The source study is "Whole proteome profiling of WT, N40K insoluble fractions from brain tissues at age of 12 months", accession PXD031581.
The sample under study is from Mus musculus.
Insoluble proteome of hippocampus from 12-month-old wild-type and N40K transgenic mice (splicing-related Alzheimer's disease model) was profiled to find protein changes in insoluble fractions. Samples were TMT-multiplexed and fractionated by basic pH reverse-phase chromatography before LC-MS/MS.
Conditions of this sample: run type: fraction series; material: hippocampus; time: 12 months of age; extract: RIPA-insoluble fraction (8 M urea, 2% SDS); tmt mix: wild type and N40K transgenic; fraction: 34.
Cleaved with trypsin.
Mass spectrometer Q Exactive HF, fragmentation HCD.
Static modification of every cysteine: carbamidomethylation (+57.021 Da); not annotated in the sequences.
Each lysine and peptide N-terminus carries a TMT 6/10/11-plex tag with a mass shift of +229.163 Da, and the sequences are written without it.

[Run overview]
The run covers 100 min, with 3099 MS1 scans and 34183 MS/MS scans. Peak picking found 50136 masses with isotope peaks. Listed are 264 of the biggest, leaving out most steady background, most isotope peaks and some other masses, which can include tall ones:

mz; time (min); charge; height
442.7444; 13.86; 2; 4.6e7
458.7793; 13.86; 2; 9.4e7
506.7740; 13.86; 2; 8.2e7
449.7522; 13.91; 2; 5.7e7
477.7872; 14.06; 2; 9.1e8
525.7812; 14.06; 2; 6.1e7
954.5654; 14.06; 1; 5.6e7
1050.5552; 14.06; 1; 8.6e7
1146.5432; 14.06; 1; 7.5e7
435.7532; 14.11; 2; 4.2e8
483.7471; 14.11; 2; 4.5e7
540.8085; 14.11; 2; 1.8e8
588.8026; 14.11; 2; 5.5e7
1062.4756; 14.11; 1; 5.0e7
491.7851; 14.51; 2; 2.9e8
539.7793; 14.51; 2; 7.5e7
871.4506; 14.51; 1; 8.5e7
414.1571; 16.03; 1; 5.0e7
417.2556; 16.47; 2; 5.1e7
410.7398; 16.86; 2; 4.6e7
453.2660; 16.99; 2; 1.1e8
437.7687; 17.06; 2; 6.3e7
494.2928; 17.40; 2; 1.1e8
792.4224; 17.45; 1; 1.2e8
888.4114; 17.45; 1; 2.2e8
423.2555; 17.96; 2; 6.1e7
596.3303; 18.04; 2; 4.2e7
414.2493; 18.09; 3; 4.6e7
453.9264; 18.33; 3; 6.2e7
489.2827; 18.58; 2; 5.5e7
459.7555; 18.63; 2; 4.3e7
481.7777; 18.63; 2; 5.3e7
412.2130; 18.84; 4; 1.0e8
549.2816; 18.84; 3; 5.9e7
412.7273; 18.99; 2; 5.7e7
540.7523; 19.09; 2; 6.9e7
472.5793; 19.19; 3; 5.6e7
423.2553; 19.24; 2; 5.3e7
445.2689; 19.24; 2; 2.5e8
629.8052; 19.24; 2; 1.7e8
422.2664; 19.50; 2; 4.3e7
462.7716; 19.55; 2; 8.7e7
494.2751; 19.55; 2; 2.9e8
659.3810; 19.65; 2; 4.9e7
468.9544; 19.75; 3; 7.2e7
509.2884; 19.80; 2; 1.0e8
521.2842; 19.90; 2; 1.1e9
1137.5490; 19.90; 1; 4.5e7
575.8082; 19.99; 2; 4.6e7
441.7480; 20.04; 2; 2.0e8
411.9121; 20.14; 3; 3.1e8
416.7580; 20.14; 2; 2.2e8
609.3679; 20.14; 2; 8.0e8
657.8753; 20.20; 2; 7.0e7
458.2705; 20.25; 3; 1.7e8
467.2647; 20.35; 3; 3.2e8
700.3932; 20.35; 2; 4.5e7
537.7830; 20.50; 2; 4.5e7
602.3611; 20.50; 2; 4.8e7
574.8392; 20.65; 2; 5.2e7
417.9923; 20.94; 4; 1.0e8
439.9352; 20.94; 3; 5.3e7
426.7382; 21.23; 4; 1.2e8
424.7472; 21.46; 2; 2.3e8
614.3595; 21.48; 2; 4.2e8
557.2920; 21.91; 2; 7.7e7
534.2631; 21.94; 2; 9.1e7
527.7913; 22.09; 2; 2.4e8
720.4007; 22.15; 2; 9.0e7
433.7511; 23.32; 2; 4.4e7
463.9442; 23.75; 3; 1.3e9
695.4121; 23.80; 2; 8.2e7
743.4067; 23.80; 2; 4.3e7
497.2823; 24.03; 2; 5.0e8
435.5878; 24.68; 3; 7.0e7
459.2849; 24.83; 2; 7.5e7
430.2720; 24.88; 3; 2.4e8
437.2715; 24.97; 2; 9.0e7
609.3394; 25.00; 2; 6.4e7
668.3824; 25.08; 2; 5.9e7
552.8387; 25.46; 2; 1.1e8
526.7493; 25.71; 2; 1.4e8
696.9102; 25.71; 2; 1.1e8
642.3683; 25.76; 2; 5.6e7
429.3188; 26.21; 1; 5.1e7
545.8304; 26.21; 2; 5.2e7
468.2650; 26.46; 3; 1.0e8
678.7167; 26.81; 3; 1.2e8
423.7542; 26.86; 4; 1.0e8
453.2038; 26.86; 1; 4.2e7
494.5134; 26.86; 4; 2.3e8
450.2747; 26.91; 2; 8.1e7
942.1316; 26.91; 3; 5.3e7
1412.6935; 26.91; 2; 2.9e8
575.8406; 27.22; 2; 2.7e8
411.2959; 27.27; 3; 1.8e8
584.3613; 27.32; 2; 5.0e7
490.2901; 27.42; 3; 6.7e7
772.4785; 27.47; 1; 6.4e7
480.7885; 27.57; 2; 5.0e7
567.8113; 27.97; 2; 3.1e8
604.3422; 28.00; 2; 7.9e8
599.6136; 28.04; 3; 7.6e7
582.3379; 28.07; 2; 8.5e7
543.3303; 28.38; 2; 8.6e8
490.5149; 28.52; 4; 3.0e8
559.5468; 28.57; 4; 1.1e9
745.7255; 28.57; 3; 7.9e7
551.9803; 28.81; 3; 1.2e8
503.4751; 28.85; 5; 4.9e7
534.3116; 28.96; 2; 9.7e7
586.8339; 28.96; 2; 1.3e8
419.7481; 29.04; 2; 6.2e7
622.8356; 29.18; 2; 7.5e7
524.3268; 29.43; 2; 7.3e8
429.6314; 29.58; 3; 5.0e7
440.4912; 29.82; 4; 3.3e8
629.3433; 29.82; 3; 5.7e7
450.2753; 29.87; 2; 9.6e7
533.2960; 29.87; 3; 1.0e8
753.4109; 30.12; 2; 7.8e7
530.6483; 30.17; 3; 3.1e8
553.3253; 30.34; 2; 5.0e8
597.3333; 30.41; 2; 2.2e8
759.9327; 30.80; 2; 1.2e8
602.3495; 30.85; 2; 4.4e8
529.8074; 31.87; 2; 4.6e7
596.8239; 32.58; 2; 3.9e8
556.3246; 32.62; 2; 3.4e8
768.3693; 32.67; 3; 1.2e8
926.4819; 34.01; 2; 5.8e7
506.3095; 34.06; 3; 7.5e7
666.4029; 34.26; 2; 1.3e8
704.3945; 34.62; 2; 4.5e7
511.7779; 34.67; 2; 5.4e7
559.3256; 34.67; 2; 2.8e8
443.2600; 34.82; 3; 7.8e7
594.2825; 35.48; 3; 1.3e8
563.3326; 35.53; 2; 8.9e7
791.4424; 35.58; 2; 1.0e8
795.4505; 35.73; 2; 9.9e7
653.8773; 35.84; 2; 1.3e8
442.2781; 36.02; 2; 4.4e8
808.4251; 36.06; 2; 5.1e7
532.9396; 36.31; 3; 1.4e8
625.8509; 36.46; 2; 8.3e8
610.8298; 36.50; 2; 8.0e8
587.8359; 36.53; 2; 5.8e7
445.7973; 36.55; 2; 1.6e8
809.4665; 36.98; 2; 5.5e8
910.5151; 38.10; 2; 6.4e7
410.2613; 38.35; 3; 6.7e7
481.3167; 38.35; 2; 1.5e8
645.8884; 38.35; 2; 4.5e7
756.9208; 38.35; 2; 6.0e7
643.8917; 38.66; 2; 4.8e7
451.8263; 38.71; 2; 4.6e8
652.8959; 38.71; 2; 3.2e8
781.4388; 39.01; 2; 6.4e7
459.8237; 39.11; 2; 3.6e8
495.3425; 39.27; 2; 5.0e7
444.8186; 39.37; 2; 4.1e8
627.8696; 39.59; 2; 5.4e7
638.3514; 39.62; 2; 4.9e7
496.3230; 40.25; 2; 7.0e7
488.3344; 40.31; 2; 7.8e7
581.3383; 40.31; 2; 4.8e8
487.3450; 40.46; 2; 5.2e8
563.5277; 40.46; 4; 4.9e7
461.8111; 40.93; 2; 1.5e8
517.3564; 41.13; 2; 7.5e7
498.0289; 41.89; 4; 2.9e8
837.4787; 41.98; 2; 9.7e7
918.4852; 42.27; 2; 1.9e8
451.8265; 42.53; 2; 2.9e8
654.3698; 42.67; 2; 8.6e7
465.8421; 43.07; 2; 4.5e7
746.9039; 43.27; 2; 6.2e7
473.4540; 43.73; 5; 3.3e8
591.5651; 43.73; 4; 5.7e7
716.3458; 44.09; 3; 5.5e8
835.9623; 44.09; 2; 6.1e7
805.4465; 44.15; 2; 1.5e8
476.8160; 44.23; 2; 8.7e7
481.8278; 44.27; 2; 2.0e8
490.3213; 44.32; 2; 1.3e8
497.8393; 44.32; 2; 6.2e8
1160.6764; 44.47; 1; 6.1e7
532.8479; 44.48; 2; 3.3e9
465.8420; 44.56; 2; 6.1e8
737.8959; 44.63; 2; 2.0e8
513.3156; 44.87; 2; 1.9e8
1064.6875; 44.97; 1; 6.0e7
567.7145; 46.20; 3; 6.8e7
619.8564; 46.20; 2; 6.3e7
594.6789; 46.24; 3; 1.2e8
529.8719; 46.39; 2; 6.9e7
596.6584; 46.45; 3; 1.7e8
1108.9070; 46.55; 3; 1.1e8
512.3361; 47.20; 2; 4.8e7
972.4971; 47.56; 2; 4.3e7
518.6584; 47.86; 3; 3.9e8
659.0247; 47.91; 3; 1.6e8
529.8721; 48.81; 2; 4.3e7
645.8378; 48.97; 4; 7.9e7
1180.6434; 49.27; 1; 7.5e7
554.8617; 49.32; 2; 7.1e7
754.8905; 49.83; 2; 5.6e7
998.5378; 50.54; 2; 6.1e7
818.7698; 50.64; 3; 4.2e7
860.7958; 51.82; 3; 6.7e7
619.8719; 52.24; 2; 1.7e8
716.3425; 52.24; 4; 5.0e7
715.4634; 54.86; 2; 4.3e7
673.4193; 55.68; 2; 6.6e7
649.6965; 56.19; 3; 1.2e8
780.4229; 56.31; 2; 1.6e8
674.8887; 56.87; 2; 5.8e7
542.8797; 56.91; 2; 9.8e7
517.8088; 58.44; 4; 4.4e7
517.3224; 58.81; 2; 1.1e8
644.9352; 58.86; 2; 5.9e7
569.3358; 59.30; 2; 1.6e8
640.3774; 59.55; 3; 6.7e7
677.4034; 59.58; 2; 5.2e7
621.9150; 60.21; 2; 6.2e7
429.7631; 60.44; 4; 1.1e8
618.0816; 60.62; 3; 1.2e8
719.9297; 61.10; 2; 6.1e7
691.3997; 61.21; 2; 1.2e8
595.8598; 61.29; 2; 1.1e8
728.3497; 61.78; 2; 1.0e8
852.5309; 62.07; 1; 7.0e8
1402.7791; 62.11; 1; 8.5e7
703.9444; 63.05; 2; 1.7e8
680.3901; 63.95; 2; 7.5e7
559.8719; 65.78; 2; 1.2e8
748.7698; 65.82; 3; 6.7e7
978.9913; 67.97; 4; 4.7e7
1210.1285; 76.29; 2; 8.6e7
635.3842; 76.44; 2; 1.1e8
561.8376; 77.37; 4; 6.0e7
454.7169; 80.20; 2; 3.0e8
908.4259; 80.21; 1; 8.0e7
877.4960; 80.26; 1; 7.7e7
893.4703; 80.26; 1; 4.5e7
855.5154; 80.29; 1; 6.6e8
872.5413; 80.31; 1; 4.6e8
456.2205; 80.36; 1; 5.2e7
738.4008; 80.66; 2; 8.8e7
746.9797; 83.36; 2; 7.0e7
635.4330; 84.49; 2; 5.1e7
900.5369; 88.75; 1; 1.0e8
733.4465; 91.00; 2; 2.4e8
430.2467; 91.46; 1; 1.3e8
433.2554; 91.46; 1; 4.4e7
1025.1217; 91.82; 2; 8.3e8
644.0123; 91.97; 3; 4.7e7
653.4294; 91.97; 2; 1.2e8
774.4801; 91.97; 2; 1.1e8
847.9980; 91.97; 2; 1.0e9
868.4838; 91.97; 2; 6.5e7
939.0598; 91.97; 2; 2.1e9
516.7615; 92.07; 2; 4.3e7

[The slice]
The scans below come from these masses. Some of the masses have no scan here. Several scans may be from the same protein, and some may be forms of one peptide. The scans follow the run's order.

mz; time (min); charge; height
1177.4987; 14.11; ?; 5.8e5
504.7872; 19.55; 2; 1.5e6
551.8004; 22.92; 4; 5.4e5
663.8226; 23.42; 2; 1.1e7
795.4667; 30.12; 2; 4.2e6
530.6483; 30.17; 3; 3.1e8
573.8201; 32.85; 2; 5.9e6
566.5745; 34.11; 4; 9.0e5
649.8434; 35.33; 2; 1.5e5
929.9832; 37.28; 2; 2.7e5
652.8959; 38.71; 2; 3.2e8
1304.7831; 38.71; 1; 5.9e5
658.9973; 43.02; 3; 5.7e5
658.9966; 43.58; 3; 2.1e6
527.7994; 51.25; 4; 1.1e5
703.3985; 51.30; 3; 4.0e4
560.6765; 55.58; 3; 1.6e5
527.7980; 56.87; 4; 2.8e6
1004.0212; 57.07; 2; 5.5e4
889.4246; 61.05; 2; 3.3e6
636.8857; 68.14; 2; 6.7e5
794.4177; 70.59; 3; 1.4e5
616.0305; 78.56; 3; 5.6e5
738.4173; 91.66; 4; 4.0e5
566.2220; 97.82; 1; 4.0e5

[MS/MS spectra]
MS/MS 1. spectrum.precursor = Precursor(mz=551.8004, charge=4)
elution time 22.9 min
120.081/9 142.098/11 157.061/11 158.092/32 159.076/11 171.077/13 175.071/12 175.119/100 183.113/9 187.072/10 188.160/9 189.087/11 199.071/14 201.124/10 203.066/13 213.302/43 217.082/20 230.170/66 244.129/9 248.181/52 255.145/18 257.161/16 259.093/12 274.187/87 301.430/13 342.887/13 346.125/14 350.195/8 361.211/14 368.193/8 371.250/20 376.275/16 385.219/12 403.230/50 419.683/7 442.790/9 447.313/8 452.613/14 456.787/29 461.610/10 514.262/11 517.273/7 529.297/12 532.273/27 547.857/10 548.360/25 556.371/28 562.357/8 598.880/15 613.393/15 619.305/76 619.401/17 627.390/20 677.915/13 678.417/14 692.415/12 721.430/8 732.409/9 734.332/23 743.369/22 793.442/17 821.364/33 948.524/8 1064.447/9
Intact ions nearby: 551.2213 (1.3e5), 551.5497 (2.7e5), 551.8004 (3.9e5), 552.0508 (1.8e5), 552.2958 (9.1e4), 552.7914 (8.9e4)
Peak assignments: 175.119 -> y1+ +R | 274.187 -> y2+ +V | 403.230 -> y3+ +E | 532.273 -> y4+ +E | 619.305 -> y5+ +S | 734.332 -> y6+ +D | 821.364 -> y7+ +S | 1064.447 -> y10+ +GGE | 342.887 -> b5+++ | 598.880 -> b7++ +IG | 627.390 -> b8++ +G | 461.610 -> b9+++ +E | 158.092 -> y1-NH3+ | 257.161 -> y2-NH3+ | 385.219 -> y3-H2O+ | 514.262 -> y4-H2O+ | 456.787 -> b4-NH3++ | 159.076 -> internal EG-CO | 175.071 -> internal SD-CO | 187.072 -> internal EG | 189.087 -> internal ES-CO | 199.071 -> internal ES-H2O | 203.066 -> internal SD | 217.082 -> internal ES | 259.093 -> internal EE | 346.125 -> internal SEE | 230.170 -> whole tag
Hits:
* KREGPIGGESDSEEVR picked at isotope +1 (very high, 99%)
Source protein: Microtubule cross-linking factor 3 (Mtcl3, Q6NZL0)

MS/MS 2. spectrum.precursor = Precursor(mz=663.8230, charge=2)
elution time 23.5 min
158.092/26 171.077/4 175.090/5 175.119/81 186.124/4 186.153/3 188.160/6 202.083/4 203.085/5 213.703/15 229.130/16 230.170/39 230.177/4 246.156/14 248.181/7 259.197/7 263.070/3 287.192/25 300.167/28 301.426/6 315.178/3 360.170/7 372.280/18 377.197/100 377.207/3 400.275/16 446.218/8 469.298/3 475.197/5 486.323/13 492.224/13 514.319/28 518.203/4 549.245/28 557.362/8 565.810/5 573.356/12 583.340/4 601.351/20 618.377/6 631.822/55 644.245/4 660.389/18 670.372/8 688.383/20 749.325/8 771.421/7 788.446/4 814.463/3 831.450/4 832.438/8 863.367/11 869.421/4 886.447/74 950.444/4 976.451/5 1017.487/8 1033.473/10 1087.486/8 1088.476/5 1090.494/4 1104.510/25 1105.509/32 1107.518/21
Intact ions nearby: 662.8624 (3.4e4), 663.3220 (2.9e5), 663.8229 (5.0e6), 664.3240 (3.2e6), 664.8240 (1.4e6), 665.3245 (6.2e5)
Peak assignments: 175.119 -> y1+ +R | 246.156 -> y2+ +A | 377.197 -> y3+ +M | 492.224 -> y4+ +D | 287.192 -> b1+ +G | 400.275 -> b2+ +L | 514.319 -> b3+ +N | 601.351 -> b4+ +S | 688.383 -> b5+ +S | 950.444 -> b7+ +M(ox)D | 158.092 -> y1-NH3+ | 229.130 -> y2-NH3+ | 360.170 -> y3-NH3+ | 475.197 -> y4-NH3+ | 749.325 -> y7-CH4SO+ | 863.367 -> y8-CH4SO+ | 976.451 -> y9-CH4SO+ | 583.340 -> b4-H2O+ | 670.372 -> b5-H2O+ | 771.421 -> b6-CH4SO+ | 886.447 -> b7-CH4SO+ | 1017.487 -> b8-CH4SO+ | 259.197 -> a1+ | 372.280 -> a2+ | 486.323 -> a3+ | 573.356 -> a4+ | 660.389 -> a5+ | 631.822 -> precursor-CH4SO++ | 175.090 -> internal MA-CO | 202.083 -> internal NS | 203.085 -> internal MA | 263.070 -> internal M(ox)D | 230.170 -> whole tag
Hits:
* GLNSSM(ox)DMAR (very high, 99%)
Source protein: Ras/Rap GTPase-activating protein SynGAP (Syngap1, F6SEU4)

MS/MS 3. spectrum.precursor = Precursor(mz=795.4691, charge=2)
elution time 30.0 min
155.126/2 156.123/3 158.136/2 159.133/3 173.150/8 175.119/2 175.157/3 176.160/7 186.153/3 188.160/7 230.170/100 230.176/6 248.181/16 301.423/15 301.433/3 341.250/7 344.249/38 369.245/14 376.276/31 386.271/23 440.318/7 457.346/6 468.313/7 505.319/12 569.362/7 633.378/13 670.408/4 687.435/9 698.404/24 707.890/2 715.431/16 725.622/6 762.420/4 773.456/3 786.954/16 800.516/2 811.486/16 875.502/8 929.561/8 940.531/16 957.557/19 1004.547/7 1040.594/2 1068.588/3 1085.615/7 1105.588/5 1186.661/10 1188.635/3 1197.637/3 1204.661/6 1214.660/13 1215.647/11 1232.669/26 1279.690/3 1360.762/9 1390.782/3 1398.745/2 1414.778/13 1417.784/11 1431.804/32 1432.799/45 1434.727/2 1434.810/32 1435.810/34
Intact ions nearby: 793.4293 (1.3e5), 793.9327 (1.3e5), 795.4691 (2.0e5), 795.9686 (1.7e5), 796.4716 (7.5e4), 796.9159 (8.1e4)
Peak assignments: 376.276 -> y1+ +K | 505.319 -> y2+ +E | 633.378 -> y3+ +Q | 762.420 -> y4+ +E | 875.502 -> y5+ +L | 1004.547 -> y6+ +E | 1105.588 -> y7+ +T | 1204.661 -> y8+ +V | 386.271 -> b1+ +R | 715.431 -> b4+ +VTE | 957.557 -> b6+ +LE | 1085.615 -> b7+ +Q | 1214.660 -> b8+ +E | 1186.661 -> y8-H2O+ | 468.313 -> b2-NH3+ | 569.362 -> b3-NH3+ | 698.404 -> b4-NH3+ | 811.486 -> b5-NH3+ | 940.531 -> b6-NH3+ | 1068.588 -> b7-NH3+ | 1197.637 -> b8-NH3+ | 457.346 -> a2+ | 687.435 -> a4+ | 929.561 -> a6+ | 786.954 -> precursor-NH3++ | 230.170 -> whole tag
Hits:
* RVTELEQEK (very high, 99%)
Source protein: Unconventional myosin-Va (Myo5a, Q99104)

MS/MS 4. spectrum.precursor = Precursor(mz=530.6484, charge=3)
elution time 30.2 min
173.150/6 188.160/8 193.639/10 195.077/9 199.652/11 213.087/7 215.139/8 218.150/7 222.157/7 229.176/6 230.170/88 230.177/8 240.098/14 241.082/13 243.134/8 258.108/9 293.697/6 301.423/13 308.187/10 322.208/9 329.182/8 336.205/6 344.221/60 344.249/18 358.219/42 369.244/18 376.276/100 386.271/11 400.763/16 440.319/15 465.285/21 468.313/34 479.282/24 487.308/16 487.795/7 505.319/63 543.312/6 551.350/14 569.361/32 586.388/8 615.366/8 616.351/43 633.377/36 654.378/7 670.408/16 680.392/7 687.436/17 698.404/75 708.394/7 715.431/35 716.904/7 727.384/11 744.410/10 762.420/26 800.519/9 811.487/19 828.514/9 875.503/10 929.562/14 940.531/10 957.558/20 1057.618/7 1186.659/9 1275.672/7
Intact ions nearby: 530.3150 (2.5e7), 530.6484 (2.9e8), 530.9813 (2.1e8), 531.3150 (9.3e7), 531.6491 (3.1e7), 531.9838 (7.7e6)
The same neutral mass as scan 3, at another charge and at about the same time. The peaks in common include that scan's b1+, b4+, b6+, y1+, y2+, y3+, y4+ and y5+.
Peak assignments: 376.276 -> y1+ +K | 505.319 -> y2+ +E | 633.377 -> y3+ +Q | 762.420 -> y4+ +E | 875.503 -> y5+ +L | 386.271 -> b1+ +R | 193.639 -> b1++ | 586.388 -> b3+ +VT | 293.697 -> b3++ | 715.431 -> b4+ +E | 358.219 -> b4++ | 828.514 -> b5+ +L | 957.558 -> b6+ +E | 479.282 -> b6++ | 543.312 -> b7++ +Q | 487.308 -> y2-H2O+ | 615.366 -> y3-H2O+ | 616.351 -> y3-NH3+ | 308.187 -> y3-H2O++ | 744.410 -> y4-H2O+ | 1186.659 -> y8-H2O+ | 468.313 -> b2-NH3+ | 569.361 -> b3-NH3+ | 698.404 -> b4-NH3+ | 811.487 -> b5-NH3+ | 940.531 -> b6-NH3+ | 687.436 -> a4+ | 800.519 -> a5+ | 929.562 -> a6+ | 215.139 -> internal EL-CO | 240.098 -> internal EQ-H2O | 243.134 -> internal EL | 258.108 -> internal EQ | 230.170 -> whole tag
Hits:
* RVTELEQEK (very high, 99%)
Source protein: Unconventional myosin-Va (Myo5a, Q99104)

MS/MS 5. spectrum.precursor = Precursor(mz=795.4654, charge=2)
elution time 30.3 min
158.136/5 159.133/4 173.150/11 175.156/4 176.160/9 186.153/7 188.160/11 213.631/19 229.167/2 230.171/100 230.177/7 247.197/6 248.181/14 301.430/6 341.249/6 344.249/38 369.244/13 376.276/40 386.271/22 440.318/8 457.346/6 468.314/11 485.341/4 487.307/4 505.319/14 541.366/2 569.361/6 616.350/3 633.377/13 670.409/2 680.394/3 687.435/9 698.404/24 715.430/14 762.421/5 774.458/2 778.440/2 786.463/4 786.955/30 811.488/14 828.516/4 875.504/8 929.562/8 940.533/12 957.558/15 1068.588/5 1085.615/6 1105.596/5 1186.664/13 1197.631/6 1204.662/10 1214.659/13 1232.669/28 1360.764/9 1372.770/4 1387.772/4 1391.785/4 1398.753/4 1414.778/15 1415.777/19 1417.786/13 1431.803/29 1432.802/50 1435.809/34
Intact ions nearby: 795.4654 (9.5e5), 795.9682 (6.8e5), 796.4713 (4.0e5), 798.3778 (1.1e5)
The same neutral mass as scan 4, at another charge and at about the same time. The peaks in common include that scan's b4+, b5+, b6+, y1+, y2+, y3+, y4+ and y5+.
Peak assignments: 376.276 -> y1+ +K | 505.319 -> y2+ +E | 633.377 -> y3+ +Q | 762.421 -> y4+ +E | 875.504 -> y5+ +L | 1105.596 -> y7+ +TE | 1204.662 -> y8+ +V | 386.271 -> b1+ +R | 485.341 -> b2+ +V | 715.430 -> b4+ +TE | 828.516 -> b5+ +L | 957.558 -> b6+ +E | 1085.615 -> b7+ +Q | 1214.659 -> b8+ +E | 487.307 -> y2-H2O+ | 616.350 -> y3-NH3+ | 468.314 -> b2-NH3+ | 569.361 -> b3-NH3+ | 698.404 -> b4-NH3+ | 811.488 -> b5-NH3+ | 940.533 -> b6-NH3+ | 1068.588 -> b7-NH3+ | 1197.631 -> b8-NH3+ | 457.346 -> a2+ | 687.435 -> a4+ | 929.562 -> a6+ | 1186.664 -> a8+ | 786.463 -> precursor-H2O++ | 786.955 -> precursor-NH3++ | 230.171 -> whole tag
Hits:
* RVTELEQEK (very high, 99%)
Source protein: Unconventional myosin-Va (Myo5a, Q99104)

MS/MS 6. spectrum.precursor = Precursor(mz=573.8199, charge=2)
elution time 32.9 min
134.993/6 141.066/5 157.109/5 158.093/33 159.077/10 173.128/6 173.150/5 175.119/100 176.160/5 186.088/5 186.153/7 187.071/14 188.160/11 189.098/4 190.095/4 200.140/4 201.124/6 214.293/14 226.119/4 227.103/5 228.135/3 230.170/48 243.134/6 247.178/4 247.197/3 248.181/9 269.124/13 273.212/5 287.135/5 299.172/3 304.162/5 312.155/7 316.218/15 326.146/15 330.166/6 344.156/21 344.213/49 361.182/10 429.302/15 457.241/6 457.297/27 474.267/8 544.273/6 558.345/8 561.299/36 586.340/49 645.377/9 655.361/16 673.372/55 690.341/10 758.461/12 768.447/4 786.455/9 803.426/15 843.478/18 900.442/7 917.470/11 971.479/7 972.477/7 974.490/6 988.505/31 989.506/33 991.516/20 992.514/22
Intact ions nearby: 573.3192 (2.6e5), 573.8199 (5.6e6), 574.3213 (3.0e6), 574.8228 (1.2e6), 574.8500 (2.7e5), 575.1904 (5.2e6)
Peak assignments: 175.119 -> y1+ +R | 304.162 -> y2+ +E | 361.182 -> y3+ +G | 474.267 -> y4+ +L | 561.299 -> y5+ +S | 690.341 -> y6+ +E | 803.426 -> y7+ +L | 344.213 -> b1+ +N | 457.297 -> b2+ +L | 586.340 -> b3+ +E | 673.372 -> b4+ +S | 786.455 -> b5+ +L | 843.478 -> b6+ +G | 157.109 -> y1-H2O+ | 158.093 -> y1-NH3+ | 287.135 -> y2-NH3+ | 344.156 -> y3-NH3+ | 457.241 -> y4-NH3+ | 544.273 -> y5-NH3+ | 655.361 -> b4-H2O+ | 768.447 -> b5-H2O+ | 316.218 -> a1+ | 429.302 -> a2+ | 558.345 -> a3+ | 645.377 -> a4+ | 758.461 -> a5+ | 159.077 -> internal GE-CO | 173.128 -> internal SL-CO | 187.071 -> internal GE | 201.124 -> internal SL | 243.134 -> internal LE | 312.155 -> internal LES-H2O | 330.166 -> internal LES | 230.170 -> whole tag
Hits:
* NLESLGER (very high, 99%)
Source protein: Small ribosomal subunit protein bS6m (Mrps6, P58064)

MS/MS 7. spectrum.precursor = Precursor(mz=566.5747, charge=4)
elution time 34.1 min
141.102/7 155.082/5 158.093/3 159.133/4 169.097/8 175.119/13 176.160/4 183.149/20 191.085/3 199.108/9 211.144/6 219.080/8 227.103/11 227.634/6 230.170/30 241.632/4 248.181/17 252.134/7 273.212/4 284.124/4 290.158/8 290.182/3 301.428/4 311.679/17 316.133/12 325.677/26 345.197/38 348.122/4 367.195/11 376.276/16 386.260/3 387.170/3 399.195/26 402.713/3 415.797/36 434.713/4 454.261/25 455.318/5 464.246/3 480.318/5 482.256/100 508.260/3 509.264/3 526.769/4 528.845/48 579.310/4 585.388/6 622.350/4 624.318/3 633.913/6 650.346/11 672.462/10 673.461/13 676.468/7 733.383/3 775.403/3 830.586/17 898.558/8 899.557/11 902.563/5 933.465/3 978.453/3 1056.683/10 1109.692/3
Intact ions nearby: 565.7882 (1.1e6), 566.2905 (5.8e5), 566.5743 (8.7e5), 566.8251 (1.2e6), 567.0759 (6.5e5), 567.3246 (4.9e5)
Peak assignments: 376.276 -> y1+ +K | 830.586 -> y3+ +PK | 415.797 -> y3++ | 480.318 -> y4++ +E | 1056.683 -> y5+ +P | 528.845 -> y5++ | 585.388 -> y6++ +L | 633.913 -> y7++ +P | 345.197 -> b1+ +D | 482.256 -> b2+ +H | 241.632 -> b2++ | 579.310 -> b3+ +P | 290.158 -> b3++ | 650.346 -> b4+ +A | 325.677 -> b4++ | 399.195 -> b5++ +M(ox) | 434.713 -> b6++ +A | 464.246 -> b2-H2O+ | 733.383 -> b5-CH4SO+ | 933.465 -> b7-CH4SO+ | 454.261 -> a2+ | 622.350 -> a4+ | 141.102 -> internal PA-CO | 169.097 -> internal PA | 183.149 -> internal PL-CO | 191.085 -> internal AM(ox)-CO | 199.108 -> internal EP-CO | 211.144 -> internal PL | 219.080 -> internal AM(ox) | 227.103 -> internal EP | 316.133 -> internal PAM(ox) | 348.122 -> internal M(ox)AE | 387.170 -> internal PAM(ox)A | 455.318 -> internal PK | 230.170 -> whole tag
Hits:
* DHPAM(ox)AEPLPEPKK (very high, 99%)
Source protein: Ras/Rap GTPase-activating protein SynGAP (Syngap1, F6SEU4)

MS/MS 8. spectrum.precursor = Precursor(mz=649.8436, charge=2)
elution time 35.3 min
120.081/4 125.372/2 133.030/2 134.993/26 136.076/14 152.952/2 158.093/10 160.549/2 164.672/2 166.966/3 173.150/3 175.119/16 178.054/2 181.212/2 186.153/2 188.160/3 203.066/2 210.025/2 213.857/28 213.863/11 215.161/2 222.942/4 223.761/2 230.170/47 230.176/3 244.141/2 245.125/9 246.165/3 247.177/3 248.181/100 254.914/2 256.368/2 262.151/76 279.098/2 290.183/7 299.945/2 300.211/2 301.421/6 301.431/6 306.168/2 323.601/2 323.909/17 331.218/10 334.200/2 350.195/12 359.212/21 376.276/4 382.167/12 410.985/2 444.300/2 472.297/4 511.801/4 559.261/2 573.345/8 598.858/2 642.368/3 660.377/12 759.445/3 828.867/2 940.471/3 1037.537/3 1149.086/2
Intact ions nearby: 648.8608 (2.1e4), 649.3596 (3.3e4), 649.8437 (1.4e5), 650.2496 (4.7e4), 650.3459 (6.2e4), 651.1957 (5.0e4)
Peak assignments: 175.119 -> y1+ +R | 262.151 -> y2+ +S | 940.471 -> y8+ | 359.212 -> b1+ +E | 472.297 -> b2+ +L | 573.345 -> b3+ +T | 660.377 -> b4+ +S | 759.445 -> b5+ +V | 1037.537 -> b7+ +YD | 158.093 -> y1-NH3+ | 244.141 -> y2-H2O+ | 245.125 -> y2-NH3+ | 642.368 -> b4-H2O+ | 331.218 -> a1+ | 444.300 -> a2+ | 136.076 -> Imm-Y | 230.170 -> whole tag
Hits:
* ELTSVYDSR (very high, 99%)
Source protein: Sentrin-specific protease 1 (Senp1, P59110)

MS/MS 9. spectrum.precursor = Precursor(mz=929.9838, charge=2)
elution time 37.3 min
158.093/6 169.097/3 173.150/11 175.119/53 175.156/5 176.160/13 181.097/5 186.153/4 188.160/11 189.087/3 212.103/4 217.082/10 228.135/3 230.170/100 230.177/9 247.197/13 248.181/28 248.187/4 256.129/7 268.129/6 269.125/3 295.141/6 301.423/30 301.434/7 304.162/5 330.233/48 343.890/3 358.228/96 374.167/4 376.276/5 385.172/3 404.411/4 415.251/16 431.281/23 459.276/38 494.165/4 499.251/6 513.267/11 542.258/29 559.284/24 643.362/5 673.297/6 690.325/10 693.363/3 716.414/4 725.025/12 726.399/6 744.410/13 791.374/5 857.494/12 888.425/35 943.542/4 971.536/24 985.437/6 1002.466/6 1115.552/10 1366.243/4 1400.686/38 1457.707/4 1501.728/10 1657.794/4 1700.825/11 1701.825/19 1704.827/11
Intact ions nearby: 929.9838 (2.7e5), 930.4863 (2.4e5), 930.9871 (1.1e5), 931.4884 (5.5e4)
Peak assignments: 175.119 -> y1+ +R | 304.162 -> y2+ +E | 559.284 -> y5+ +PAS | 690.325 -> y6+ +M | 791.374 -> y7+ +T | 888.425 -> y8+ +P | 1002.466 -> y9+ +N | 1115.552 -> y10+ +L | 1400.686 -> y13+ +PST | 1501.728 -> y14+ +T | 358.228 -> b1+ +Q | 459.276 -> b2+ +T | 643.362 -> b4+ +PS | 744.410 -> b5+ +T | 857.494 -> b6+ +L | 971.536 -> b7+ +N | 158.093 -> y1-NH3+ | 374.167 -> y3-NH3+ | 542.258 -> y5-NH3+ | 673.297 -> y6-NH3+ | 985.437 -> y9-NH3+ | 726.399 -> b5-H2O+ | 330.233 -> a1+ | 431.281 -> a2+ | 716.414 -> a5+ | 943.542 -> a7+ | 169.097 -> internal PA | 189.087 -> internal ST | 212.103 -> internal NP | 217.082 -> internal SE | 228.135 -> internal LN | 256.129 -> internal PAS | 385.172 -> internal PASE | 513.267 -> internal PSTLN | 230.170 -> whole tag
Hits:
* QTPSTLNPTMPASER (very high, 99%)
Source protein: Ras/Rap GTPase-activating protein SynGAP (Syngap1, F6SEU4)

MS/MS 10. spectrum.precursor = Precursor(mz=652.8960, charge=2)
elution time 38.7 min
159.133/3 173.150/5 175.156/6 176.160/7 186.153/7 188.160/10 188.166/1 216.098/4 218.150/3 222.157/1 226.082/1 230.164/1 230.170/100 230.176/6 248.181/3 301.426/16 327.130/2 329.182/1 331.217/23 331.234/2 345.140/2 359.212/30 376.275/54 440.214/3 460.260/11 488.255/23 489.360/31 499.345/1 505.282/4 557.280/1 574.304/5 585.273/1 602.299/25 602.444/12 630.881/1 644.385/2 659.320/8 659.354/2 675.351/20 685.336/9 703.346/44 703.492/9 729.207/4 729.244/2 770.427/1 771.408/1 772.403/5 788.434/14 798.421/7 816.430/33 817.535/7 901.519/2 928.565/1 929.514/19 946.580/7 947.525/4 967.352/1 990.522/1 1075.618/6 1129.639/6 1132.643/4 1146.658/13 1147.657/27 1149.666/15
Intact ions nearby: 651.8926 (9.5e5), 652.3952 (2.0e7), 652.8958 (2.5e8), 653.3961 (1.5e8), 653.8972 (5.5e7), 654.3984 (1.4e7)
Peak assignments: 376.275 -> y1+ +K | 489.360 -> y2+ +L | 602.444 -> y3+ +L | 703.492 -> y4+ +T | 817.535 -> y5+ +N | 946.580 -> y6+ +E | 359.212 -> b1+ +E | 488.255 -> b2+ +E | 602.299 -> b3+ +N | 703.346 -> b4+ +T | 816.430 -> b5+ +L | 929.514 -> b6+ +L | 928.565 -> y6-H2O+ | 585.273 -> b3-NH3+ | 685.336 -> b4-H2O+ | 798.421 -> b5-H2O+ | 331.217 -> a1+ | 460.260 -> a2+ | 574.304 -> a3+ | 675.351 -> a4+ | 788.434 -> a5+ | 901.519 -> a6+ | 644.385 -> precursor-NH3++ | 216.098 -> internal NT | 327.130 -> internal ENT-H2O | 329.182 -> internal NTL | 345.140 -> internal ENT | 230.170 -> whole tag
Hits:
* EENTLLK (very high, 99%)
Source protein: Unconventional myosin-Va (Myo5a, Q99104)

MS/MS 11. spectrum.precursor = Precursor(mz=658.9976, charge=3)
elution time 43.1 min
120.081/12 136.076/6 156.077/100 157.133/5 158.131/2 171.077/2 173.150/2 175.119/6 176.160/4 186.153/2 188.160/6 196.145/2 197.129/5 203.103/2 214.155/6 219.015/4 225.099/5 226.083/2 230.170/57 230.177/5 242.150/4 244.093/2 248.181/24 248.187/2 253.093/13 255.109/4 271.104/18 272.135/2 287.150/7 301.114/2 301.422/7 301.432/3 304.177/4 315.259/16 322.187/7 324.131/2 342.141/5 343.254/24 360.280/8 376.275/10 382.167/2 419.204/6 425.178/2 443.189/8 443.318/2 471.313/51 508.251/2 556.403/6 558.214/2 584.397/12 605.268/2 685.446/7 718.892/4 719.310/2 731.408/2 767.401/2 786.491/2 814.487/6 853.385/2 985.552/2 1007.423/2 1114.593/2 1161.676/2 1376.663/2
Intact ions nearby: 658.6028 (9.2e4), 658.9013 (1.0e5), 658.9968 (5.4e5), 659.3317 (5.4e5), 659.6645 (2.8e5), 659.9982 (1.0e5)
Peak assignments: 156.077 -> y1+ +H | 271.104 -> y2+ +D | 342.141 -> y3+ +A | 443.189 -> y4+ +T | 558.214 -> y5+ +N(deam) | 343.254 -> b1+ +L | 471.313 -> b2+ +Q | 584.397 -> b3+ +I | 685.446 -> b4+ +T | 814.487 -> b5+ +E | 985.552 -> b7+ +NG | 1114.593 -> b8+ +E | 253.093 -> y2-H2O+ | 324.131 -> y3-H2O+ | 425.178 -> y4-H2O+ | 315.259 -> a1+ | 443.318 -> a2+ | 556.403 -> a3+ | 786.491 -> a5+ | 214.155 -> internal QI-CO | 226.083 -> internal EN-H2O | 242.150 -> internal QI | 244.093 -> internal EN | 272.135 -> internal RN(deam) | 301.114 -> internal ENG | 304.177 -> internal FR | 419.204 -> internal FRN(deam) | 120.081 -> Imm-F | 230.170 -> whole tag
Hits:
* LQITENGEFRN(deam)TADH (high, 90%)
Source protein: Ras/Rap GTPase-activating protein SynGAP (Syngap1, F6SEU4)

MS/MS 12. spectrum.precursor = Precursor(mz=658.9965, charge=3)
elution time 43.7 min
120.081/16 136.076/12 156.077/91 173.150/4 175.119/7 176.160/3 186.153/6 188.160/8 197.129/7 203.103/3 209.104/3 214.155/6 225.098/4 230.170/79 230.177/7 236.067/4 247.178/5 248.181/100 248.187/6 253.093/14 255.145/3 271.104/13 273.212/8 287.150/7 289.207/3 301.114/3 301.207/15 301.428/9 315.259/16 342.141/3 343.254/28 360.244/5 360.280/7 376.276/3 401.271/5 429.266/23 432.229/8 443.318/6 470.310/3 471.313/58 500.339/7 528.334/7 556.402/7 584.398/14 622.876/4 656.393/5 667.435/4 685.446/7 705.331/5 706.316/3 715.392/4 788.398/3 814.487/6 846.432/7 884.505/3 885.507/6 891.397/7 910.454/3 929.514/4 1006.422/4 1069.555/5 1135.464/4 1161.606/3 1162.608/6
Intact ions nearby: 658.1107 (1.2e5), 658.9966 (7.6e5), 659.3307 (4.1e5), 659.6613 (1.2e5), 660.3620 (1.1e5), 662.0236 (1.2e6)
The same precursor as scan 11. A modification may sit on another residue here, which would move the fragments between the two sites. Recurring here: scan 11's b1+, b2+, b3+, b4+, b5+, y1+, y2+ and y3+.
Peak assignments: 156.077 -> y1+ +H | 271.104 -> y2+ +D | 342.141 -> y3+ +A | 343.254 -> b1+ +L | 471.313 -> b2+ +Q | 584.398 -> b3+ +I | 685.446 -> b4+ +T | 814.487 -> b5+ +E | 929.514 -> b6+ +N(deam) | 910.454 -> b14++ | 253.093 -> y2-H2O+ | 667.435 -> b4-H2O+ | 315.259 -> a1+ | 443.318 -> a2+ | 556.402 -> a3+ | 120.081 -> Imm-F | 230.170 -> whole tag
Hits:
* LQITEN(deam)GEFRNTADH (high, 90%)
* LQITENGEFRN(deam)TADH (very low, 5%)
Same sequence; the site is what is uncertain.
Source protein: Ras/Rap GTPase-activating protein SynGAP (Syngap1, F6SEU4)

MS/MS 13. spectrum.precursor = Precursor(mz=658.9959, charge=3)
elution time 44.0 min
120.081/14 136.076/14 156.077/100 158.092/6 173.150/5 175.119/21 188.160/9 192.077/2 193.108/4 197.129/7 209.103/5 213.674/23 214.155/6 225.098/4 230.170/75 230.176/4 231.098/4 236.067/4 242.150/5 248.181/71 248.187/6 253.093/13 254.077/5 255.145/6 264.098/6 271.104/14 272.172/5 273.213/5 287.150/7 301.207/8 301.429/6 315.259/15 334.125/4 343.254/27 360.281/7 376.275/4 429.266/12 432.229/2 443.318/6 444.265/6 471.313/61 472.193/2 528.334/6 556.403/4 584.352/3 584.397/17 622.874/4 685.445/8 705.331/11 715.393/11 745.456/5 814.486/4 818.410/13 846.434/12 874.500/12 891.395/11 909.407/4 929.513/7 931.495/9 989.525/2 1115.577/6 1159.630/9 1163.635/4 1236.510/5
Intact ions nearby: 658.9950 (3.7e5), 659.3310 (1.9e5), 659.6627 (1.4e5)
The same precursor as scan 12 and at about the same time. The peaks in common include that scan's b1+, b2+, b3+, b4+, b5+, b6+, y1+ and y2+.
Peak assignments: 156.077 -> y1+ +H | 271.104 -> y2+ +D | 343.254 -> b1+ +L | 471.313 -> b2+ +Q | 584.397 -> b3+ +I | 685.445 -> b4+ +T | 814.486 -> b5+ +E | 929.513 -> b6+ +N(deam) | 1115.577 -> b8+ +GE | 253.093 -> y2-H2O+ | 315.259 -> a1+ | 443.318 -> a2+ | 556.403 -> a3+ | 120.081 -> Imm-F | 230.170 -> whole tag
Hits:
* LQITEN(deam)GEFRNTADH (very high, 98%)
Source protein: Ras/Rap GTPase-activating protein SynGAP (Syngap1, F6SEU4)

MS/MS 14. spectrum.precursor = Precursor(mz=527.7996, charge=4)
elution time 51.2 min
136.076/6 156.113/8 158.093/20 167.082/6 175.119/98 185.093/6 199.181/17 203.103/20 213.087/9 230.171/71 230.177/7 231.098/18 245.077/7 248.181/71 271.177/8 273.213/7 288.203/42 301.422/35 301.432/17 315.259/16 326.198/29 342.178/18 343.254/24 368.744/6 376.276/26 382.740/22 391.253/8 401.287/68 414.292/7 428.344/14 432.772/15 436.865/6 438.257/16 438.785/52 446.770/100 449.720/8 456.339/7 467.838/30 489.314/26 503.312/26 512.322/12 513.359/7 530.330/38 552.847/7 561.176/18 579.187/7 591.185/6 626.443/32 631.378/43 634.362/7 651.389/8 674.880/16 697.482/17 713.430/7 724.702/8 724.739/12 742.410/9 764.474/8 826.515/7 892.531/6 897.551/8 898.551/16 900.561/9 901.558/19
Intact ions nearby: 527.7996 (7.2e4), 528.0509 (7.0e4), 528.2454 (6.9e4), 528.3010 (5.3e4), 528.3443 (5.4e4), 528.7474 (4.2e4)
Peak assignments: 175.119 -> y1+ +R | 288.203 -> y2+ +L | 401.287 -> y3+ +L | 530.330 -> y4+ +E | 631.378 -> y5+ +T | 651.389 -> b3+ +RQH | 326.198 -> b3++ | 764.474 -> b4+ +L | 382.740 -> b4++ | 892.531 -> b5+ +Q | 446.770 -> b5++ | 503.312 -> b6++ +L | 552.847 -> b7++ +V | 674.880 -> b9++ +ED | 158.093 -> y1-NH3+ | 271.177 -> y2-NH3+ | 512.322 -> y4-H2O+ | 742.410 -> y6-H2O+ | 634.362 -> b3-NH3+ | 438.257 -> b5-NH3++ | 203.103 -> internal ET-CO | 213.087 -> internal ET-H2O | 231.098 -> internal ET | 245.077 -> internal ED | 230.171 -> whole tag
Hits:
* RQHLQLVEDETELLR (very high, 99%)
Source protein: Microtubule cross-linking factor 3 (Mtcl3, Q6NZL0)

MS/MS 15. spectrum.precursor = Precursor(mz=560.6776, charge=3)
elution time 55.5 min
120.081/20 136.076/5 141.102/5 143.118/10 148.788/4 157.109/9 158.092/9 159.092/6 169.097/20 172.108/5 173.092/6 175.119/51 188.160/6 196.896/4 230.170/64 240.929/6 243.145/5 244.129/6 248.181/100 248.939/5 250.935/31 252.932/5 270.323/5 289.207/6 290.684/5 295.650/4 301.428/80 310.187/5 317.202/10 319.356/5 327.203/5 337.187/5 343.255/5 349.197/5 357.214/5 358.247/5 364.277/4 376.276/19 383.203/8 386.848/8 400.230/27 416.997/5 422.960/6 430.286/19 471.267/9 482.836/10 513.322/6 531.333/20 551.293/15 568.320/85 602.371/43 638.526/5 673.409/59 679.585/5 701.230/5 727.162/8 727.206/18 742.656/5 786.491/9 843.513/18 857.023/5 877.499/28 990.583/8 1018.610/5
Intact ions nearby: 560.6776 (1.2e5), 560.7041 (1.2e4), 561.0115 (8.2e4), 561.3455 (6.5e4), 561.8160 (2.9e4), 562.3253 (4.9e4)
Peak assignments: 175.119 -> y1+ +R | 400.230 -> y4+ +PAG | 471.267 -> y5+ +A | 568.320 -> y6+ +P | 317.202 -> b1+ +S | 430.286 -> b2+ +L | 531.333 -> b3+ +T | 602.371 -> b4+ +A | 673.409 -> b5+ +A | 786.491 -> b6+ +L | 843.513 -> b7+ +G | 157.109 -> y1-H2O+ | 158.092 -> y1-NH3+ | 383.203 -> y4-NH3+ | 551.293 -> y6-NH3+ | 877.499 -> y9-NH3+ | 990.583 -> y10-NH3+ | 513.322 -> b3-H2O+ | 289.207 -> a1+ | 141.102 -> internal PA-CO | 169.097 -> internal PA | 173.092 -> internal TA | 244.129 -> internal TAA | 337.187 -> internal PAPA | 357.214 -> internal LTAA | 230.170 -> whole tag
Hits:
* SLTAALGLRPAPAGR (very high, 99%)
Source protein: Ras/Rap GTPase-activating protein SynGAP (Syngap1, F6SEU4)

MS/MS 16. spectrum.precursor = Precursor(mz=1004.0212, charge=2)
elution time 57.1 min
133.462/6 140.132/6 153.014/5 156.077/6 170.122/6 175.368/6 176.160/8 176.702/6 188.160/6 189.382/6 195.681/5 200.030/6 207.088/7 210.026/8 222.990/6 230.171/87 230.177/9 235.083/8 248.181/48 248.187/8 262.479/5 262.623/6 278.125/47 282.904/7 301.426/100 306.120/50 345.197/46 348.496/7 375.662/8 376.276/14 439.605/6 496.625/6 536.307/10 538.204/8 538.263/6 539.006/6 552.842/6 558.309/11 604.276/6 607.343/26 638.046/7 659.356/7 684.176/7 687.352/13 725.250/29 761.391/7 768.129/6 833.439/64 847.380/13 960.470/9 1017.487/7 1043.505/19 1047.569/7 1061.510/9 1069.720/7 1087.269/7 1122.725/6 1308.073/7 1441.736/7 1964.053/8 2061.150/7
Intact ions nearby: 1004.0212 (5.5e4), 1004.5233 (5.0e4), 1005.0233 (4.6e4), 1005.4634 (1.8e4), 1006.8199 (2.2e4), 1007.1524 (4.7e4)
Peak assignments: 376.276 -> y1+ +K | 536.307 -> y2+ +C | 607.343 -> y3+ +A | 833.439 -> y5+ +PE | 1047.569 -> y7+ +TI | 345.197 -> b1+ +D | 558.309 -> b3+ +VN | 687.352 -> b4+ +E | 847.380 -> b5+ +C | 960.470 -> b6+ +L | 1061.510 -> b7+ +T | 1043.505 -> b7-H2O+ | 659.356 -> a4+ | 230.171 -> whole tag
Hits:
* DVNECLTIPEACK (very high, 99%)
Source protein: EGF-containing fibulin-like extracellular matrix protein 2 (Efemp2, Q9WVJ9)

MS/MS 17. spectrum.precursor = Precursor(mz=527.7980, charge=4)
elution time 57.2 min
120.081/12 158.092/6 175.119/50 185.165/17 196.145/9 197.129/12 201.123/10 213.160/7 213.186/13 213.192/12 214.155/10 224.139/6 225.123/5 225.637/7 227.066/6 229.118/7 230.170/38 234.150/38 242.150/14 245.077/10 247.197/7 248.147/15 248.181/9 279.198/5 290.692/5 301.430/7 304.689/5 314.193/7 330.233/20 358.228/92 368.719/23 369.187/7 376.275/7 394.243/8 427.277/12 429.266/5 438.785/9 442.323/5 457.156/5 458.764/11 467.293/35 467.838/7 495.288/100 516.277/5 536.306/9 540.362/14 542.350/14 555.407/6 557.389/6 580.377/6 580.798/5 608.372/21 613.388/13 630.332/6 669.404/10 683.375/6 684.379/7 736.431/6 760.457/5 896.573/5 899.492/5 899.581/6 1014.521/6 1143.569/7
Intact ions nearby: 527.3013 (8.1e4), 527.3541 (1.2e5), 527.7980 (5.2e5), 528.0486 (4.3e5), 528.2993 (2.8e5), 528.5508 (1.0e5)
Peak assignments: 175.119 -> y1+ +R | 557.389 -> y4+ +LLR | 279.198 -> y4++ | 394.243 -> y6++ +TE | 458.764 -> y7++ +E | 516.277 -> y8++ +D | 580.798 -> y9++ +E | 630.332 -> y10++ +V | 358.228 -> b1+ +Q | 495.288 -> b2+ +H | 248.147 -> b2++ | 608.372 -> b3+ +L | 304.689 -> b3++ | 736.431 -> b4+ +Q | 368.719 -> b4++ | 158.092 -> y1-NH3+ | 314.193 -> y2-NH3+ | 427.277 -> y3-NH3+ | 540.362 -> y4-NH3+ | 669.404 -> y5-NH3+ | 899.492 -> y7-NH3+ | 1014.521 -> y8-NH3+ | 1143.569 -> y9-NH3+ | 330.233 -> a1+ | 467.293 -> a2+ | 580.377 -> a3+ | 185.165 -> internal LV-CO | 201.123 -> internal VE-CO | 213.160 -> internal LV | 214.155 -> internal LQ-CO | 227.066 -> internal ED-H2O | 229.118 -> internal VE | 242.150 -> internal LQ | 245.077 -> internal ED | 230.170 -> whole tag
Hits:
* QHLQLVEDETELLRR (very high, 99%)
Source protein: Microtubule cross-linking factor 3 (Mtcl3, Q6NZL0)
Another precursor seems to contribute: QALAFHFCK (3+, m/z 527.30): 376.275 -> y1+ | 429.266 -> b2+ | 536.306 -> y2+ | 542.350 -> b3+ | 613.388 -> b4+ | 683.375 -> y3+ | 760.457 -> b5+

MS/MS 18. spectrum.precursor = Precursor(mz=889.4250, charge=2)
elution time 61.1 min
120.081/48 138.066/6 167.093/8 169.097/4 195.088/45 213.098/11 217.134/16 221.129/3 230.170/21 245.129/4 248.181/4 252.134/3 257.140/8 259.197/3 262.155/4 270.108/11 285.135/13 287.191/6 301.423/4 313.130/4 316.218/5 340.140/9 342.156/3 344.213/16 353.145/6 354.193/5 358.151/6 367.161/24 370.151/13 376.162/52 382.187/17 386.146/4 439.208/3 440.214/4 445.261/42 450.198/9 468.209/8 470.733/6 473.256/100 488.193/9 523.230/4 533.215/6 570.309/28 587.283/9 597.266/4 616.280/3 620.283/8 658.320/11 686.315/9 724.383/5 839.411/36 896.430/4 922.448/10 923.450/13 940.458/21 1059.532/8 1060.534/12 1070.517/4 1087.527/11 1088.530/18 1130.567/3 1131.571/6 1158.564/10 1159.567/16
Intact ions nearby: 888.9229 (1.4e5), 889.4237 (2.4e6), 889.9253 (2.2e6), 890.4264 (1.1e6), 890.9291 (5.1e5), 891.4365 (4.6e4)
Peak assignments: 376.162 -> y3+ +HGY | 523.230 -> y4+ +F | 620.283 -> y5+ +P | 287.191 -> b1+ +G | 344.213 -> b2+ +G | 473.256 -> b3+ +E | 570.309 -> b4+ +P | 724.383 -> b6+ +PG | 839.411 -> b7+ +D | 940.458 -> b8+ +T | 1087.527 -> b9+ +F | 1158.564 -> b10+ +A | 358.151 -> y3-H2O+ | 922.448 -> b8-H2O+ | 259.197 -> a1+ | 316.218 -> a2+ | 445.261 -> a3+ | 1059.532 -> a9+ | 1130.567 -> a10+ | 167.093 -> internal HG-CO | 169.097 -> internal AP | 195.088 -> internal HG | 217.134 -> internal PF-CO | 245.129 -> internal PF | 252.134 -> internal PPG | 257.140 -> internal FH-CO | 270.108 -> internal PGD | 285.135 -> internal FH | 342.156 -> internal FHG | 367.161 -> internal PPGD | 382.187 -> internal PFH | 439.208 -> internal PFHG | 468.209 -> internal PPGDT | 120.081 -> Imm-F | 230.170 -> whole tag
Hits:
* GGEPPGDTFAPFHGY (very high, 99%)
Source protein: Ras/Rap GTPase-activating protein SynGAP (Syngap1, F6SEU4)

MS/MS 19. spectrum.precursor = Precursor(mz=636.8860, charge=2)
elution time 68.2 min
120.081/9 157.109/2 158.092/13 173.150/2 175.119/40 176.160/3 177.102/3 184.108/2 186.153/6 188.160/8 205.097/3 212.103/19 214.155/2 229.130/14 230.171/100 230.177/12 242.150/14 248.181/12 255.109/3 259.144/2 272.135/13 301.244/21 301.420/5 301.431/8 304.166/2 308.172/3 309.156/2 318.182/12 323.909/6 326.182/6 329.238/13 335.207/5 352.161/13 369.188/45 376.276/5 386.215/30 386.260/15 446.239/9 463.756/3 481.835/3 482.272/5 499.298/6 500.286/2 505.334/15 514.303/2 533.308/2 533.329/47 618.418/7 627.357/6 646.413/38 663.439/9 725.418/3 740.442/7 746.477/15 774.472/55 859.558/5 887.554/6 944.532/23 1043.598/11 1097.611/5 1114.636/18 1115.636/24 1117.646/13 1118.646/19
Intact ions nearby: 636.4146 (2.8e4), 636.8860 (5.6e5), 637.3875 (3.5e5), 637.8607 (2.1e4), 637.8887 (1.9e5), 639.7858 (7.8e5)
Peak assignments: 175.119 -> y1+ +R | 386.215 -> y3+ +PN | 499.298 -> y4+ +I | 627.357 -> y5+ +Q | 740.442 -> y6+ +L | 944.532 -> y8+ +GF | 329.238 -> b1+ +V | 386.260 -> b2+ +G | 533.329 -> b3+ +F | 646.413 -> b4+ +L | 774.472 -> b5+ +Q | 887.554 -> b6+ +I | 157.109 -> y1-H2O+ | 158.092 -> y1-NH3+ | 272.135 -> y2-NH3+ | 369.188 -> y3-NH3+ | 482.272 -> y4-NH3+ | 301.244 -> a1+ | 505.334 -> a3+ | 618.418 -> a4+ | 746.477 -> a5+ | 859.558 -> a6+ | 177.102 -> internal GF-CO | 184.108 -> internal PN-CO | 205.097 -> internal GF | 212.103 -> internal PN | 214.155 -> internal LQ-CO | 242.150 -> internal LQ | 318.182 -> internal GFL | 446.239 -> internal GFLQ | 120.081 -> Imm-F | 230.171 -> whole tag
Hits:
* VGFLQIPNR (very high, 99%)
Source protein: NFX1-type zinc finger-containing protein 1 (Znfx1, Q8R151)

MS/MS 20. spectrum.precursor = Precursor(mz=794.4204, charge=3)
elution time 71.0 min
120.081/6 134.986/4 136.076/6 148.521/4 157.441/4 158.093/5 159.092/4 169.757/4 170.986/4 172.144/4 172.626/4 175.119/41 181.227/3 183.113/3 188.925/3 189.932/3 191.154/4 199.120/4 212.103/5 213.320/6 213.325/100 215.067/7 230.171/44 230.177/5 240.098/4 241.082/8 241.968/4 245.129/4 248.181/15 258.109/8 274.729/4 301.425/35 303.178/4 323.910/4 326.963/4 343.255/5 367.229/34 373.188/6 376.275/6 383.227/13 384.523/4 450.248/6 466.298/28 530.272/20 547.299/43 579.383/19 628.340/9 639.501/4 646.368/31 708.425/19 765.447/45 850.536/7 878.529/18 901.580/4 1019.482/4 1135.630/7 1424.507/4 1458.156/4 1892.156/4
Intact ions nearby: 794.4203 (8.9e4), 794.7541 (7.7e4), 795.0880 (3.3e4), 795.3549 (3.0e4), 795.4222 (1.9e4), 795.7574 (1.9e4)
Peak assignments: 175.119 -> y1+ +R | 303.178 -> y2+ +Q | 450.248 -> y3+ +F | 547.299 -> y4+ +P | 646.368 -> y5+ +V | 1019.482 -> y8+ +EED | 367.229 -> b1+ +H | 466.298 -> b2+ +V | 579.383 -> b3+ +L | 708.425 -> b4+ +E | 765.447 -> b5+ +G | 383.227 -> b5++ | 878.529 -> b6+ +L | 1135.630 -> b8+ +QE | 158.093 -> y1-NH3+ | 530.272 -> y4-NH3+ | 850.536 -> a6+ | 240.098 -> internal QE-H2O | 245.129 -> internal PF | 258.109 -> internal QE | 373.188 -> internal PFQ | 120.081 -> Imm-F | 230.171 -> whole tag
Hits:
* HVLEGLQEVQEEDVPFQR (very high, 99%)
Source protein: NFX1-type zinc finger-containing protein 1 (Znfx1, Q8R151)

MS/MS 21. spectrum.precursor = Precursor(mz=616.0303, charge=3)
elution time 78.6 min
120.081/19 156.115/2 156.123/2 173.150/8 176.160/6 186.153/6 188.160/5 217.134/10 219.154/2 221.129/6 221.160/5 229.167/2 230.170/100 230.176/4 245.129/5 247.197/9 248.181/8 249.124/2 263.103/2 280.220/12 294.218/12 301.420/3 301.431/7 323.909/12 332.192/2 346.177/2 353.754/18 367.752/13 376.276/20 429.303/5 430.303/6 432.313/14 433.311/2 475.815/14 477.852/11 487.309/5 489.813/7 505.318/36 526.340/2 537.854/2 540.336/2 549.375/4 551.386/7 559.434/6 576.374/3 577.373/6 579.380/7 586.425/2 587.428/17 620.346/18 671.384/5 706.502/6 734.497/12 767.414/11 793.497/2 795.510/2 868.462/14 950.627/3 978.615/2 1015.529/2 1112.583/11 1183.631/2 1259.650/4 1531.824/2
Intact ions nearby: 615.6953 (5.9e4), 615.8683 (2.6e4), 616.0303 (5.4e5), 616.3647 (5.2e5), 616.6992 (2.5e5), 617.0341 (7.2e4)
Peak assignments: 376.276 -> y1+ +K | 505.318 -> y2+ +E | 620.346 -> y3+ +D | 767.414 -> y4+ +F | 868.462 -> y5+ +T | 1015.529 -> y6+ +F | 1112.583 -> y7+ +P | 1259.650 -> y8+ +F | 587.428 -> b1+ +K | 294.218 -> b1++ | 734.497 -> b2+ +F | 367.752 -> b2++ | 978.615 -> b4+ +PF | 489.813 -> b4++ | 540.336 -> b5++ +T | 671.384 -> b7++ +FD | 487.309 -> y2-H2O+ | 559.434 -> a1+ | 706.502 -> a2+ | 950.627 -> a4+ | 346.177 -> internal PFT | 120.081 -> Imm-F | 230.170 -> whole tag
Hits:
* KFPFTFDEK (very high, 99%)
Source protein: Unconventional myosin-Va (Myo5a, Q99104)

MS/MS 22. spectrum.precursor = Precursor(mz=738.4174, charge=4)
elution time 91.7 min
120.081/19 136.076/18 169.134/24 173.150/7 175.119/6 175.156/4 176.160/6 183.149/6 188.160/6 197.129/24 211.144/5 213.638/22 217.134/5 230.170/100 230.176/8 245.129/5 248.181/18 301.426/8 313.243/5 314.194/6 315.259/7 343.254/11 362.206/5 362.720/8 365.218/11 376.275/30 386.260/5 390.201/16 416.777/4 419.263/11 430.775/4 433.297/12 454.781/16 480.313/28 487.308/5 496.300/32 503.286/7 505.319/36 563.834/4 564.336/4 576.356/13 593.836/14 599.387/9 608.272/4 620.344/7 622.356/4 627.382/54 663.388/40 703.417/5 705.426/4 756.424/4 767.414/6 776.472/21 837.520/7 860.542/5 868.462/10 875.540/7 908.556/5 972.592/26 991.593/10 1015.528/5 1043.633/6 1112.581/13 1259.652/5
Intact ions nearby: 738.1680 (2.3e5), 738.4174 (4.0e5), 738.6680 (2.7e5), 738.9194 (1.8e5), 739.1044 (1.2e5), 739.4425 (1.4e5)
Peak assignments: 376.275 -> y1+ +K | 505.319 -> y2+ +E | 620.344 -> y3+ +D | 767.414 -> y4+ +F | 868.462 -> y5+ +T | 1015.528 -> y6+ +F | 1112.581 -> y7+ +P | 1259.652 -> y8+ +F | 390.201 -> b1+ +C | 503.286 -> b2+ +I | 860.542 -> b3+ +K | 430.775 -> b3++ | 593.836 -> b6++ +PND | 564.336 -> b8+++ +FK | 487.308 -> y2-H2O+ | 362.206 -> a1+ | 608.272 -> internal PFTFD | 120.081 -> Imm-F | 230.170 -> whole tag
Hits:
* CIKPNDFKFPFTFDEK picked at isotope +1 (very high, 99%)
Source protein: Unconventional myosin-Va (Myo5a, Q99104)

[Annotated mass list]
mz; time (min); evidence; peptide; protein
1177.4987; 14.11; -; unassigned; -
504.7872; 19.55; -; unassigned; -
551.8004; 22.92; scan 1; KREGPIGGESDSEEVR picked at isotope +1; Mtcl3
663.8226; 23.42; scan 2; GLNSSM(ox)DMAR; Syngap1
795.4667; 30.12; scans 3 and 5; RVTELEQEK; Myo5a
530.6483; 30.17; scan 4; RVTELEQEK; Myo5a
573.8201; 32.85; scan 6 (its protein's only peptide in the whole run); NLESLGER; Mrps6 (rests on one peptide)
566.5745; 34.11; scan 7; DHPAM(ox)AEPLPEPKK; Syngap1
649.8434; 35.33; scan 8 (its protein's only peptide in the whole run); ELTSVYDSR; Senp1 (rests on one peptide)
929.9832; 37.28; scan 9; QTPSTLNPTMPASER; Syngap1
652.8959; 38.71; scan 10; EENTLLK; Myo5a
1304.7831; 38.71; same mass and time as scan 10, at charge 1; EENTLLK; Myo5a
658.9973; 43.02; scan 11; LQITENGEFRN(deam)TADH; Syngap1
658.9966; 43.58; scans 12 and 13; LQITEN(deam)GEFRNTADH; Syngap1
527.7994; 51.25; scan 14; RQHLQLVEDETELLR; Mtcl3
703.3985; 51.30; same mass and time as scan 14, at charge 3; RQHLQLVEDETELLR; Mtcl3
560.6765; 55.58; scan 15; SLTAALGLRPAPAGR; Syngap1
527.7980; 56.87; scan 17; QHLQLVEDETELLRR; Mtcl3
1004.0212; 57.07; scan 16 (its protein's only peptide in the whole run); DVNECLTIPEACK; Efemp2 (rests on one peptide)
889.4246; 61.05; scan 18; GGEPPGDTFAPFHGY; Syngap1
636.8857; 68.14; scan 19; VGFLQIPNR; Znfx1
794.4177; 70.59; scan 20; HVLEGLQEVQEEDVPFQR; Znfx1
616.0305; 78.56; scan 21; KFPFTFDEK; Myo5a
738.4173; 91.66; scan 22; CIKPNDFKFPFTFDEK picked at isotope +1; Myo5a
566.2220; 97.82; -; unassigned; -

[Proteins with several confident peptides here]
- Scans 1, 14 and 17: 3 peptides of Microtubule cross-linking factor 3 (Mtcl3, Q6NZL0). These scans cover residues 644-659 and 770-785 of its 945 residues.
- Scans 2, 7, 9, 11, 12, 13, 15 and 18: 6 peptides of Ras/Rap GTPase-activating protein SynGAP (Syngap1, F6SEU4). These scans cover residues 776-785, 876-890, 968-982, 1136-1150, 1273-1286 and 1326-1340 of its 1340 residues.
- Scans 3, 4, 5, 10, 21 and 22: 4 peptides of Unconventional myosin-Va (Myo5a, Q99104). These scans cover residues 660-675, 1029-1035 and 1161-1169 of its 1853 residues.
- Scans 19 and 20: 2 peptides of NFX1-type zinc finger-containing protein 1 (Znfx1, Q8R151). These scans cover residues 510-527 and 1201-1209 of its 1909 residues.